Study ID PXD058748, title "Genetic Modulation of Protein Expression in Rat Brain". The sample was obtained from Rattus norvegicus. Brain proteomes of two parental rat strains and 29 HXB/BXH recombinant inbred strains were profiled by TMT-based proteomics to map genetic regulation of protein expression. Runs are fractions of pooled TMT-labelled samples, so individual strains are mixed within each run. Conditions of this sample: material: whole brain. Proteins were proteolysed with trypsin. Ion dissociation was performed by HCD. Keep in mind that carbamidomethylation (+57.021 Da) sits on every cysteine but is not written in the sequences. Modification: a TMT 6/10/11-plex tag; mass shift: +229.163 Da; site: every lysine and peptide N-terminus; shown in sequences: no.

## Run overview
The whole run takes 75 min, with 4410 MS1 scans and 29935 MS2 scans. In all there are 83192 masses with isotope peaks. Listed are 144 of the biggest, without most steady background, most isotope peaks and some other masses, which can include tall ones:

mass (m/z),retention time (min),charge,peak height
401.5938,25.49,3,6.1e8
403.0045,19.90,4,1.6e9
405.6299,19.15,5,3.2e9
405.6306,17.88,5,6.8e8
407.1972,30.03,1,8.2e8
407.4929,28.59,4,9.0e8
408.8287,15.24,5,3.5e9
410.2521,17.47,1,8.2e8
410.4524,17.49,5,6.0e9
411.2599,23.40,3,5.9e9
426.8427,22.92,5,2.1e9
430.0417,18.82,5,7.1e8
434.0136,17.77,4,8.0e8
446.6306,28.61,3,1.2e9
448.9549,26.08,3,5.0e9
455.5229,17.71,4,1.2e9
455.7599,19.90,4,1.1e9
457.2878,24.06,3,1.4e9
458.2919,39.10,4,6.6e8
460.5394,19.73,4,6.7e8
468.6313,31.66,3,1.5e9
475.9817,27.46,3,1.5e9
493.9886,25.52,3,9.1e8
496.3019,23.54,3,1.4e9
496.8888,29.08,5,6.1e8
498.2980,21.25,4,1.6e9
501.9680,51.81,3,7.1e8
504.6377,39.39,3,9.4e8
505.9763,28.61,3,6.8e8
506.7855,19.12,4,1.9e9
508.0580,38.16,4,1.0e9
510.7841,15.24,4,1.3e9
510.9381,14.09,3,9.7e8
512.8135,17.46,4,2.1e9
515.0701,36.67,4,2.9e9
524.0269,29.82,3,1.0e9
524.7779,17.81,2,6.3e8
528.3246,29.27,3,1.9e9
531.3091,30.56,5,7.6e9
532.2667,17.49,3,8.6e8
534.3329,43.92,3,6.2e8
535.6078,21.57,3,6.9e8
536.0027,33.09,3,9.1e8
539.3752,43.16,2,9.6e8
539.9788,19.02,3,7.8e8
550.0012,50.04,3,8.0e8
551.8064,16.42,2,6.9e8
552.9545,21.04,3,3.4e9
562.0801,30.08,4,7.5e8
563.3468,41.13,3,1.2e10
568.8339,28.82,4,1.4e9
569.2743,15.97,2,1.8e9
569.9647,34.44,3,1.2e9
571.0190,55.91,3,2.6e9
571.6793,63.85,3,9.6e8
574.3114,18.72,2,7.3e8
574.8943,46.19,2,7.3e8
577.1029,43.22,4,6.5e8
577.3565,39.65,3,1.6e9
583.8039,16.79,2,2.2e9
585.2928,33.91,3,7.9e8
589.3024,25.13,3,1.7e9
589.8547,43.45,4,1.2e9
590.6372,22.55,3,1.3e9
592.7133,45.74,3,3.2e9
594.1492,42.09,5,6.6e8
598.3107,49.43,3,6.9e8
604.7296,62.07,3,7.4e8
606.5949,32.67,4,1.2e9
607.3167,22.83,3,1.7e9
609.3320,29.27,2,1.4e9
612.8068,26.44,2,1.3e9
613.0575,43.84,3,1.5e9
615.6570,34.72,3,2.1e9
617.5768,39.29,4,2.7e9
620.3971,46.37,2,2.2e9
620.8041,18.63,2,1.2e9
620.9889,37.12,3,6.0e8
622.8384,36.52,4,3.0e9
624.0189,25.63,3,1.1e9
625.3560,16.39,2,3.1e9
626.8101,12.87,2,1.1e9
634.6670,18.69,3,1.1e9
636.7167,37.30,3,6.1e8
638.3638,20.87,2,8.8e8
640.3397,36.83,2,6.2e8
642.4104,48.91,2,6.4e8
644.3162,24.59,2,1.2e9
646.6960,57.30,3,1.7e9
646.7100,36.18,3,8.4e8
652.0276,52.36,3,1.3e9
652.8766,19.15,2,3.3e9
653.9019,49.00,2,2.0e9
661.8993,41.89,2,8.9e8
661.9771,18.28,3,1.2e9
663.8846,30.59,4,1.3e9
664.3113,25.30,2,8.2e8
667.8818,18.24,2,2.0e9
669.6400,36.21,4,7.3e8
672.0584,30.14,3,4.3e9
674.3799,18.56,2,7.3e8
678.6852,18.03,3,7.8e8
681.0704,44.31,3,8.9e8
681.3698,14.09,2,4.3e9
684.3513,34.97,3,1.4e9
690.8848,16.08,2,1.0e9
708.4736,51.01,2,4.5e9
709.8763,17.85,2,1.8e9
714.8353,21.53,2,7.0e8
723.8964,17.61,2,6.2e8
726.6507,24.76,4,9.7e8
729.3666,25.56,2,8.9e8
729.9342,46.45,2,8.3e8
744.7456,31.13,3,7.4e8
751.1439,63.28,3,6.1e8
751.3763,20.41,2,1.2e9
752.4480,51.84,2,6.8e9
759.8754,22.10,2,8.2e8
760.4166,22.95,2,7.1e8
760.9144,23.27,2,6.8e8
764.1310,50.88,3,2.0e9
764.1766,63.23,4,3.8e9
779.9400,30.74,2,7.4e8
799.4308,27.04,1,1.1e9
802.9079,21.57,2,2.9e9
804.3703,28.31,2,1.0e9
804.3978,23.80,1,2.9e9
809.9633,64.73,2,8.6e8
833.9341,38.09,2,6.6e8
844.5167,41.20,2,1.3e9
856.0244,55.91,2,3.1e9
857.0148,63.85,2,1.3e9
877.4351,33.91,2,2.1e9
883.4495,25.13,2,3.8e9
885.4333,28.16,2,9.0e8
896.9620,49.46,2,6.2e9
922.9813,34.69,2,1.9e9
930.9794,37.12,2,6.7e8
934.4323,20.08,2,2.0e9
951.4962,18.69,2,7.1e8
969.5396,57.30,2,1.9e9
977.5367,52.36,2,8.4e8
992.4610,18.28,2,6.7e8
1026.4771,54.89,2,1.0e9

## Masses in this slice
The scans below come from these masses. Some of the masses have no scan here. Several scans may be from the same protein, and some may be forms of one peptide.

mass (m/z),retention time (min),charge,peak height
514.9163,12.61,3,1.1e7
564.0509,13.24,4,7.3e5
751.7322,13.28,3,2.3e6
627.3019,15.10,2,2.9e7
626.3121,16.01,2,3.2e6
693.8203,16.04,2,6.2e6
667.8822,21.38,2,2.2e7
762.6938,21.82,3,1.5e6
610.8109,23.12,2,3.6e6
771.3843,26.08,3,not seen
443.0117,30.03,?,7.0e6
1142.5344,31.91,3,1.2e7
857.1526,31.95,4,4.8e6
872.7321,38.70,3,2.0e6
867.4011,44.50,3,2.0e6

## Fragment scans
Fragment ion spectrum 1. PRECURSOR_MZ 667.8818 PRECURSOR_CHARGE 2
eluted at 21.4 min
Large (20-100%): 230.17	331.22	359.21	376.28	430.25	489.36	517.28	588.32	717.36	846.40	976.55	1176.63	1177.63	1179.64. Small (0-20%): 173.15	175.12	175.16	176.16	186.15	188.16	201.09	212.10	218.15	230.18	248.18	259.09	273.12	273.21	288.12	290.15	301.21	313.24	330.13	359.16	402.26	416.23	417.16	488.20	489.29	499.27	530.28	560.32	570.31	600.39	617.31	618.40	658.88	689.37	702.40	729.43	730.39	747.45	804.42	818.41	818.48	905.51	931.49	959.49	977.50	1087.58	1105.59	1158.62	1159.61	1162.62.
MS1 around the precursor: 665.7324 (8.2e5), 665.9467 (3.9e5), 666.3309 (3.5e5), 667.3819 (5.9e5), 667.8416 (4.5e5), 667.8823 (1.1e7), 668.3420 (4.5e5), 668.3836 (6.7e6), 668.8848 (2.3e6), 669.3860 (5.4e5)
Top hit: EASAEELK, high, 99%
Ion assignments: cleaved tag at 230.17, b6+ at 846.40, b1+ at 359.21, b5+ at 717.36, y1+ at 376.28, b3+ at 517.28, a1+ at 331.22, y2+ at 489.36, b2+ at 430.25, b4+ at 588.32, y7+ at 976.55, b7+ at 959.49, y3+ at 618.40, a6+ at 818.41, y6+ at 905.51, a5+ at 689.37, a2+ at 402.26, y4+ at 747.45, a4+ at 560.32, a3+ at 489.29, y5+ at 818.48, precursor-H2O++ at 658.88, b3-H2O+ at 499.27, b4-H2O+ at 570.31, a7+ at 931.49, y3-H2O+ at 600.39, internal-SAEE at 417.16, y4-H2O+ at 729.43, internal-SAE at 288.12, internal-AEE at 330.13, internal-AE at 201.09, internal-EE at 259.09, internal-ASAE at 359.16

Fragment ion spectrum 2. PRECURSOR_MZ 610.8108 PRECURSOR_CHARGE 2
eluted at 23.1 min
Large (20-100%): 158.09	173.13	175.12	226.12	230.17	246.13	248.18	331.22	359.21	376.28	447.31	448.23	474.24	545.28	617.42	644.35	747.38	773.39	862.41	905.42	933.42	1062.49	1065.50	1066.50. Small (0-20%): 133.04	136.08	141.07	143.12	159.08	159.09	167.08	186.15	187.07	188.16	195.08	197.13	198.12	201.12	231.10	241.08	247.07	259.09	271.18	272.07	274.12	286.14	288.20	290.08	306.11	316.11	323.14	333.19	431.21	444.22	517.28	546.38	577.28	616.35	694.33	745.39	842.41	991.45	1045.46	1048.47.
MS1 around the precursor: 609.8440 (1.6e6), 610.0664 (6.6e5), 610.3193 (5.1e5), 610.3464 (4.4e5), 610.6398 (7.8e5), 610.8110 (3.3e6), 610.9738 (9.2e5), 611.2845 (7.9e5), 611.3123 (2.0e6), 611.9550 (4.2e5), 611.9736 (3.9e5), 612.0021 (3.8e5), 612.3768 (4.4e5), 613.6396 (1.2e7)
Top hit: EDAVECLR, high, 99%
Ion assignments: cleaved tag at 230.17, y6+ at 747.38, b2+ at 474.24, b3+ at 545.28, y1+ at 175.12, b5+ at 773.39, b4+ at 644.35, y3+ at 448.23, y7+ at 862.41, internal-CL-CO at 246.13, b1+ at 359.21, b6+ at 933.42, a6+ at 905.42, a1+ at 331.22, y1-NH3+ at 158.09, a4+ at 616.35, y2-NH3+ at 271.18, y3-NH3+ at 431.21, a5+ at 745.39, Imm-C(cam) at 133.04, y2+ at 288.20, y4+ at 577.28, internal-EC at 290.08, a3+ at 517.28, internal-EC-H2O at 272.07, internal-DAV at 286.14, internal-DA-CO at 159.08, internal-CL at 274.12, internal-DA at 187.07

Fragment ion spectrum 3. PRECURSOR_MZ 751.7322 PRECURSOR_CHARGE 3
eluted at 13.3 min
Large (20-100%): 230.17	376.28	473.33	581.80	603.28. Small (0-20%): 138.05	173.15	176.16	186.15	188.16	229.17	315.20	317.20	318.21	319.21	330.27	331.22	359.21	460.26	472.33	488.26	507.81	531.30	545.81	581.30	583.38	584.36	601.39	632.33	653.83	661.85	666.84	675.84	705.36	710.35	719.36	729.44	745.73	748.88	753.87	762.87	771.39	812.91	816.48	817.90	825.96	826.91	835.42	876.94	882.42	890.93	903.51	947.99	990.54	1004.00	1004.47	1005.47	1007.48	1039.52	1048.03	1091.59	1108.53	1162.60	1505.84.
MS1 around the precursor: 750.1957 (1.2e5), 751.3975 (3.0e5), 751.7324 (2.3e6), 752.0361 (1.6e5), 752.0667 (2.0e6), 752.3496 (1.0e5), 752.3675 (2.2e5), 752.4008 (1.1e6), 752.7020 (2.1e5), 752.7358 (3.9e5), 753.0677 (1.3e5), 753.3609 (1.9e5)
Top hit: EEDKSDTSSSQQPK, high, 99%
Ion assignments: y2+ at 473.33, cleaved tag at 230.17, b6++ at 581.80, b3+ at 603.28, y1+ at 376.28, b12++ at 890.93, b11++ at 826.91, b1+ at 359.21, b2+ at 488.26, y3-NH3+ at 584.36, b9++ at 719.36, b11-H2O++ at 817.90, b8++ at 675.84, y5+ at 816.48, b7++ at 632.33, b10++ at 762.87, y8+ at 1091.59, b6+ at 1162.60, y3-H2O+ at 583.38, a1+ at 331.22, b8-H2O++ at 666.84, b9-H2O++ at 710.35, precursor-H2O+++ at 745.73, b10-H2O++ at 753.87, y11++ at 825.96, y4+ at 729.44, y3+ at 601.39, y6+ at 903.51, a2+ at 460.26, b12-NH3++ at 882.42, y7+ at 990.54, y13++ at 947.99

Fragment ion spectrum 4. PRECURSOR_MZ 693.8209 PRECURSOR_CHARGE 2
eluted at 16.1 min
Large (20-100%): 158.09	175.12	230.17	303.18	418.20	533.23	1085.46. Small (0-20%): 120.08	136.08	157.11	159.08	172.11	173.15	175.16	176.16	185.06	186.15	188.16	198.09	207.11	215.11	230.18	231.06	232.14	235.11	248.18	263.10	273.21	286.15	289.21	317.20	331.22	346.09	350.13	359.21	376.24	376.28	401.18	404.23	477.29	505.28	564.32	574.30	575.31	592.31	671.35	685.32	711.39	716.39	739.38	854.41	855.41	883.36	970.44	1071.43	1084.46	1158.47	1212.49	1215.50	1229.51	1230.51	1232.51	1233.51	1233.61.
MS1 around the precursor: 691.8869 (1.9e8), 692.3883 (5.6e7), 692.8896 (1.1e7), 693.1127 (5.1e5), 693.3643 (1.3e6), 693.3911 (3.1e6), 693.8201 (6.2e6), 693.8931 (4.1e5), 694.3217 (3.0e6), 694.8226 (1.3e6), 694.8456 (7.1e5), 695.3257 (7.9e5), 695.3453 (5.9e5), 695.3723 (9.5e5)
Top hit: SSTSFDDDAGR, high, 99%
Ion assignments: y3+ at 303.18, cleaved tag at 230.17, y1+ at 175.12, y1-NH3+ at 158.09, y4+ at 418.20, y5+ at 533.23, b4+ at 592.31, Imm-F at 120.08, y2-NH3+ at 215.11, b2+ at 404.23, b1+ at 317.20, a1+ at 289.21, b3+ at 505.28, y3-NH3+ at 286.15, a2+ at 376.24, b6+ at 854.41, y2+ at 232.14, b8+ at 1084.46, internal-SF-CO at 207.11, b4-H2O+ at 574.30, a4+ at 564.32, internal-DDD at 346.09, a3+ at 477.29, a5+ at 711.39, b5+ at 739.38, y1-H2O+ at 157.11, internal-DD at 231.06, internal-SF at 235.11, internal-SFD at 350.13, y4-NH3+ at 401.18, internal-FD at 263.10

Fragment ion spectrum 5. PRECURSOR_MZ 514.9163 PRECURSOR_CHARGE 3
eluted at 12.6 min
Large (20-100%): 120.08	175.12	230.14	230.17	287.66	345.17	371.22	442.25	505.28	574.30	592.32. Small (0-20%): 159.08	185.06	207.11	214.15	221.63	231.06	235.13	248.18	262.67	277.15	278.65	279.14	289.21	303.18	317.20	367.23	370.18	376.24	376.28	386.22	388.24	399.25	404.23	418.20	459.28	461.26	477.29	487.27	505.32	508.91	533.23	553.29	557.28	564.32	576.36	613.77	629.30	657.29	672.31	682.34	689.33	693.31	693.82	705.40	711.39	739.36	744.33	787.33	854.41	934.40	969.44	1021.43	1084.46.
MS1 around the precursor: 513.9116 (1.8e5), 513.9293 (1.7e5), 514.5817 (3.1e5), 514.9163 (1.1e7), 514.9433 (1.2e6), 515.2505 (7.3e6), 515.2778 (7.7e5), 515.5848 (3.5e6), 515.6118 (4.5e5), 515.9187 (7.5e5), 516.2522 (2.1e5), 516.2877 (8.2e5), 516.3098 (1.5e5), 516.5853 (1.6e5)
Relative to scan 4, this peptide measures about 156.10 Da heavier. The peaks in common include that scan's b1+, b2+, b3+, b4+, b6+, b8+ and y1+. Moved by the same mass: that scan's y2+ to 388.24 (y3+ here), y3+ to 459.28 (y4+ here), y4+ to 574.30 (y5+ here), y5+ to 689.33 (y6+ here).
Top hit: SSTSFDDDAGRR, high, 99%
Ion assignments: y4++ at 230.14, Imm-F at 120.08, y5++ at 287.66, b4+ at 592.32, y1+ at 175.12, y6++ at 345.17, b3+ at 505.28, y5+ at 574.30, cleaved tag at 230.17, y4-NH3+ at 442.25, y3-NH3+ at 371.22, b6+ at 854.41, b2+ at 404.23, a4+ at 564.32, y7-NH3+ at 787.33, y4+ at 459.28, y5-NH3+ at 557.28, b3-H2O+ at 487.27, b8+ at 1084.46, y6-NH3+ at 672.31, b7+ at 969.44, b1+ at 317.20, a3+ at 477.29, y4-NH3++ at 221.63, y11++ at 613.77, y9-NH3+ at 1021.43, y5-NH3++ at 279.14, internal-DD at 231.06, precursor-H2O+++ at 508.91, a2+ at 376.24, y8-NH3+ at 934.40, b2-H2O+ at 386.22, y5-H2O++ at 278.65, y6+ at 689.33, a1+ at 289.21, y3+ at 388.24

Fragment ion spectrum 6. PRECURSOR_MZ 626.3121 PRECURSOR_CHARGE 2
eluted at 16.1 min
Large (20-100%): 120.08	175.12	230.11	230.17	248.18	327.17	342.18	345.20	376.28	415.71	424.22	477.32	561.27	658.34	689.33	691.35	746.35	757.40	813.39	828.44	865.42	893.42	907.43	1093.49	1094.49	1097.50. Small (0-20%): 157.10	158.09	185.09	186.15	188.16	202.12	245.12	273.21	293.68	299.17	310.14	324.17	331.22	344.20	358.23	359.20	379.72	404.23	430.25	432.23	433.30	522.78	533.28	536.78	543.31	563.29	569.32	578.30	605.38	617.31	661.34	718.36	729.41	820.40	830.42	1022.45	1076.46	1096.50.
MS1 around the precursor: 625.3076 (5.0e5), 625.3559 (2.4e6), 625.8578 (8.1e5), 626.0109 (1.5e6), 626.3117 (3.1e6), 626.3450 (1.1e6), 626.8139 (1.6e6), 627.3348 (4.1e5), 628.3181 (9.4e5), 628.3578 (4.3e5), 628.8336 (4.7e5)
Top hit: DSEQGFPSR, high, 99%
Ion assignments: cleaved tag at 230.17, b5+ at 746.35, y8+ at 907.43, y3-NH3+ at 342.18, a6+ at 865.42, y1+ at 175.12, b3+ at 561.27, Imm-F at 120.08, b1+ at 345.20, b4+ at 689.33, y6+ at 691.35, b6+ at 893.42, a3+ at 533.28, b2+ at 432.23, y3+ at 359.20, y2-NH3+ at 245.12, y1-NH3+ at 158.09, y5+ at 563.29, precursor-H2O++ at 617.31, a4+ at 661.34, a2+ at 404.23, y7+ at 820.40, a5+ at 718.36

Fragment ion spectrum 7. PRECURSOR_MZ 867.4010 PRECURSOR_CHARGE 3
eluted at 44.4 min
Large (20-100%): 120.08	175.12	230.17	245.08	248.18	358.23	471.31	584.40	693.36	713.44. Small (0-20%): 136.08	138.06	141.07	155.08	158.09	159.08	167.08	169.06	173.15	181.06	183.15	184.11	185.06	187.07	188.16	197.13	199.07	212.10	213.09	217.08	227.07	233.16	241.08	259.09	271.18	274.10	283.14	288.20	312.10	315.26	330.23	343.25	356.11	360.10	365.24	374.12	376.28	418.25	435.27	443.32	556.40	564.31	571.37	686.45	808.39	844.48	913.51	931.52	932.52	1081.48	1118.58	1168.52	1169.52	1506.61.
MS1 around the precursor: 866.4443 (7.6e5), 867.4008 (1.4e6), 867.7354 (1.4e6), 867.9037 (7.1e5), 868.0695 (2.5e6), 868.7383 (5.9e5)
Top hit: QIIEMSADEDASGSEDEEFIR, high, 99%
Ion assignments: cleaved tag at 230.17, b4+ at 713.44, b2+ at 471.31, b1+ at 358.23, b3+ at 584.40, y1+ at 175.12, internal-DE at 245.08, Imm-F at 120.08, y5+ at 693.36, internal-SE at 217.08, b5+ at 844.48, y2+ at 288.20, a2+ at 443.32, y2-NH3+ at 271.18, a1+ at 330.23, y4+ at 564.31, internal-SAD at 274.10, a3+ at 556.40, y3+ at 435.27, internal-EDE at 374.12, internal-SE-H2O at 199.07, y1-NH3+ at 158.09, y6+ at 808.39, internal-EE at 259.09, internal-SA at 159.08, y9+ at 1081.48, internal-DED at 360.10, b6+ 13C at 932.52, b6+ at 931.52, internal-EDE-H2O at 356.11, internal-EE-H2O at 241.08, y3-NH3+ at 418.25, internal-AD at 187.07, internal-DE-H2O at 227.07, b6-H2O+ at 913.51, y10+ at 1168.52, internal-SA-H2O at 141.07

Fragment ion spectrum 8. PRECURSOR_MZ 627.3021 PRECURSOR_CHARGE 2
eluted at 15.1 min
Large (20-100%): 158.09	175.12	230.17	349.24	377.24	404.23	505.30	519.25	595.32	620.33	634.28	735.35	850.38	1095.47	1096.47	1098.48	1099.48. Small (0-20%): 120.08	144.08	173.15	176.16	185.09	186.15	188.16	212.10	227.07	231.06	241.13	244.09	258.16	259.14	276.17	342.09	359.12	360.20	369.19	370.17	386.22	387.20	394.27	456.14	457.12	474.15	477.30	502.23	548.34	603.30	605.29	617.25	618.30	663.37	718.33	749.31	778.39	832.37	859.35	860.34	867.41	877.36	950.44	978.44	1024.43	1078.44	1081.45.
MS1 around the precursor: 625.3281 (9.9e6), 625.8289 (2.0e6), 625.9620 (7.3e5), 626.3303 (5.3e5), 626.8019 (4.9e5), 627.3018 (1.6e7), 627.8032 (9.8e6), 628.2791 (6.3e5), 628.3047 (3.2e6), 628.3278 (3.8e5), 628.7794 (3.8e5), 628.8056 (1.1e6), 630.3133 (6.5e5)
Top hit: FQDDDQTR, high, 99%
Ion assignments: y3+ at 404.23, b5+ at 850.38, cleaved tag at 230.17, y4+ at 519.25, y1+ at 175.12, b4+ at 735.35, b3+ at 620.33, y5+ at 634.28, b1+ at 377.24, b2+ at 505.30, y1-NH3+ at 158.09, a1+ at 349.24, b6+ at 978.44, y2-NH3+ at 259.14, y3-H2O+ at 386.22, y7+ at 877.36, y3-NH3+ at 387.20, y2+ at 276.17, y6+ at 749.31, a6+ at 950.44, internal-QD at 244.09, Imm-F at 120.08, y7-NH3+ at 860.34, internal-QDDD at 474.15, internal-DD at 231.06, a2+ at 477.30, y4-NH3+ at 502.23, y2-H2O+ at 258.16, internal-QDD at 359.12, b3-NH3+ at 603.30, b4-NH3+ at 718.33, y5-NH3+ at 617.25, y7-H2O+ at 859.35, b5-H2O+ at 832.37, precursor-H2O++ at 618.30

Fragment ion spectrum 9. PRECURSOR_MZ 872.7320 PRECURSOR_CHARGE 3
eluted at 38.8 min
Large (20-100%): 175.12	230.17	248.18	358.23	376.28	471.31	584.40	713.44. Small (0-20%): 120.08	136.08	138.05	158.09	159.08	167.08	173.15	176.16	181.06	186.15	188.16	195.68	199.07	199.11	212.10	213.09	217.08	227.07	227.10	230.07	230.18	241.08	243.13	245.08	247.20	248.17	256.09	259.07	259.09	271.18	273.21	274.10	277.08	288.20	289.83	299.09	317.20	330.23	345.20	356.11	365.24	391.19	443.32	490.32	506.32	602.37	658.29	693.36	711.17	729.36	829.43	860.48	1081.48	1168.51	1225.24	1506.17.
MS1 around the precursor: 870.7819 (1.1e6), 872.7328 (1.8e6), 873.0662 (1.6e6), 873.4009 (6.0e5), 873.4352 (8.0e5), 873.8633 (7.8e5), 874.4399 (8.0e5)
Against scan 7, the neutral mass is about 15.99 Da heavier. The peaks in common include that scan's b2+, b3+, b4+, y1+, y2+, y5+, y9+ and y10+. Shifted by that mass: that scan's b5+ to 860.48.
Top hit: QIIEM(ox)SADEDASGSEDEEFIR, high, 99%
Ion assignments: cleaved tag at 230.17, b4+ at 713.44, b3+ at 584.40, b2+ at 471.31, y1+ at 175.12, b1+ at 358.23, y5+ at 693.36, Imm-F at 120.08, y1-NH3+ at 158.09, y9+ at 1081.48, y2+ at 288.20, y2-NH3+ at 271.18, b5+ at 860.48, internal-SAD-H2O at 256.09, a1+ at 330.23, y10+ at 1168.51, a2+ at 443.32, internal-SAD at 274.10

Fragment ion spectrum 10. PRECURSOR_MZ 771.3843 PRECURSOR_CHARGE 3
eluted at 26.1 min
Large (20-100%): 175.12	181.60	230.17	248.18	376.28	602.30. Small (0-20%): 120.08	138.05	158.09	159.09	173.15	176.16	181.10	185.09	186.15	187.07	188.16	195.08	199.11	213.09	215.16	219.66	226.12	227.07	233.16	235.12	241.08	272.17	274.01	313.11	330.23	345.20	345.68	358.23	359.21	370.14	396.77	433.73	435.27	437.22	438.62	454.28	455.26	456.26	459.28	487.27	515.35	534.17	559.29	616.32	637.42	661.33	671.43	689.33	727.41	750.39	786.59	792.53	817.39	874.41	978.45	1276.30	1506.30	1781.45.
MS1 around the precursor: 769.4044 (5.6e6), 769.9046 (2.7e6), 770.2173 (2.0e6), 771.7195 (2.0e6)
Top hit: QEDSQGSGEEEDFIRK, high, 99%
Ion assignments: cleaved tag at 230.17, y1+ at 376.28, b3+ at 602.30, y4++ at 396.77, Imm-F at 120.08, b1+ at 358.23, a1+ at 330.23, b4+ at 689.33, y4+ at 792.53, y2-NH3+ at 515.35, a2+ at 459.28, b5+ at 817.39, b6+ at 874.41, b2+ at 487.27, a4+ at 661.33, y5++ at 454.28

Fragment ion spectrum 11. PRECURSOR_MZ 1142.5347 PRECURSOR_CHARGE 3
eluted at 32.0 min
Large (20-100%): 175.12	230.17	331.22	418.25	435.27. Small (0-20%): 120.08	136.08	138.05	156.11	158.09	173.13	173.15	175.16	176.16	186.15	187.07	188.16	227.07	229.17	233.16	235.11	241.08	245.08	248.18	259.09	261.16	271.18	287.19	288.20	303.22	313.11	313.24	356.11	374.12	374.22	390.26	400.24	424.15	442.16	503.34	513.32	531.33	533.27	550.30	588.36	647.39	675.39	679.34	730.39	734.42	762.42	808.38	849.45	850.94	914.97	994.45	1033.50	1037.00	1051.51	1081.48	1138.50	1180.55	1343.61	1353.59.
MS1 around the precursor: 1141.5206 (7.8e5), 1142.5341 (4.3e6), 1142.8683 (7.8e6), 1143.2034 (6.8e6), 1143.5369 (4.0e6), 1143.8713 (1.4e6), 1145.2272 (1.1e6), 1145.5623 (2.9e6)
Top hit: TSIGSSSSDEYKQEDSQGSGEEEDFIR, high, 99%
Ion assignments: cleaved tag at 230.17, y3+ at 435.27, b2+ at 418.25, y1+ at 175.12, b1+ at 331.22, a1+ at 303.22, b9+ at 1051.51, y12+ at 1353.59, b3+ at 531.33, a3+ at 503.34, y4+ at 550.30, b4+ at 588.36, a2+ at 390.26, Imm-F at 120.08, internal-FI-CO at 233.16, b2-H2O+ at 400.24, y10+ at 1138.50, b5+ at 675.39, y5+ at 679.34, y6+ at 808.38, y2-NH3+ at 271.18, b15++ at 1037.00, y1-NH3+ at 158.09, internal-EED-H2O at 356.11, a5+ at 647.39, y2+ at 288.20, y8+ at 994.45, b10+ at 1180.55, internal-EE-H2O at 241.08, b6+ at 762.42, internal-DE at 245.08, y4-NH3+ at 533.27, a6+ at 734.42, b12++ at 850.94, Imm-Y at 136.08, b3-H2O+ at 513.32, internal-EE at 259.09, internal-GE at 187.07, b9-H2O+ at 1033.50, b7+ at 849.45, b13++ at 914.97, y9+ at 1081.48, internal-KQED at 730.39, b11+ at 1343.61, internal-EED at 374.12, internal-FI at 261.16, internal-DE-H2O at 227.07

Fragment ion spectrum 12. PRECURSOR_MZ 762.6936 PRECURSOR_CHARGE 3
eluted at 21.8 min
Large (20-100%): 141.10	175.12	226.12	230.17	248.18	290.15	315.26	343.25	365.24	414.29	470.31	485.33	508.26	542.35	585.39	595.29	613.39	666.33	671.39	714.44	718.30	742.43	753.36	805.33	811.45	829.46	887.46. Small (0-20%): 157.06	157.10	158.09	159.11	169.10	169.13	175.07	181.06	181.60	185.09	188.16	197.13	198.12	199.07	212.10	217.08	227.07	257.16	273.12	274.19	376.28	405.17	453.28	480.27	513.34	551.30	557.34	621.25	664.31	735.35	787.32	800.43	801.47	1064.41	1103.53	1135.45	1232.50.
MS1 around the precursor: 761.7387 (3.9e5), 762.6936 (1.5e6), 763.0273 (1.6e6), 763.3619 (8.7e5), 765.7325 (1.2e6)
Top hit: ASYDSVEDSSESENSPVVR, high, 99%
Ion assignments: y1+ at 175.12, cleaved tag at 230.17, b4+ at 666.33, y8+ at 887.46, y6+ at 671.39, y4+ at 470.31, b5+ at 753.36, b5-H2O+ at 735.35, y7+ at 800.43, y4-NH3+ at 453.28, y1-NH3+ at 158.09, y10+ at 1103.53, b3+ at 551.30, y2+ at 274.19, y5+ at 557.34, y2-NH3+ at 257.16
Probably co-isolated: LAAGAESPQPASGNSPSEDDR, charge 3, m/z 762.37; its peaks: y2+ at 290.15, y3+ at 405.17, b2+ at 414.29, b3+ at 485.33, b4+ at 542.35, b5+ at 613.39, y5+ at 621.25, y6+ at 718.30, b6+ at 742.43, y7+ at 805.33, b7+ at 829.46

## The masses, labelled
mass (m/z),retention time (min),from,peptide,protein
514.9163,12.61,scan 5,SSTSFDDDAGRR,Pclo
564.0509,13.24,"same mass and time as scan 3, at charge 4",EEDKSDTSSSQQPK,Pclo
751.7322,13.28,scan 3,EEDKSDTSSSQQPK,Pclo
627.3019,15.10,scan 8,FQDDDQTR,Dnajc11
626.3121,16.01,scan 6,DSEQGFPSR,Pclo
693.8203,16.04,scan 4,SSTSFDDDAGR,Pclo
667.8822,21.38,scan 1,EASAEELK,Dnajc11
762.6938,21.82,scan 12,ASYDSVEDSSESENSPVVR,Pclo
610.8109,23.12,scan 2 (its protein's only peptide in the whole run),EDAVECLR,Zfyve28 (rests on one peptide)
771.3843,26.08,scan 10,QEDSQGSGEEEDFIRK,Pclo
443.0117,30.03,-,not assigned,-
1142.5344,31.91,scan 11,TSIGSSSSDEYKQEDSQGSGEEEDFIR,Pclo
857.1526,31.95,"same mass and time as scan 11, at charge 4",TSIGSSSSDEYKQEDSQGSGEEEDFIR,Pclo
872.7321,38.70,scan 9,QIIEM(ox)SADEDASGSEDEEFIR,Pclo
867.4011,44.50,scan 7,QIIEMSADEDASGSEDEEFIR,Pclo

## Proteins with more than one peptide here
- Scans 1 and 8: 2 peptides of DnaJ homolog subfamily C member 11 (Dnajc11, A6IUF7). These scans cover residues 24-31 and 314-321 of its 559 residues.
- Scans 3, 4, 5, 6, 7, 9, 10, 11 and 12: 8 peptides of Protein piccolo (Pclo, Q9JKS6). These scans cover residues 1290-1303, 1429-1437, 1455-1473, 1478-1526 and 1562-1573 of its 5085 residues.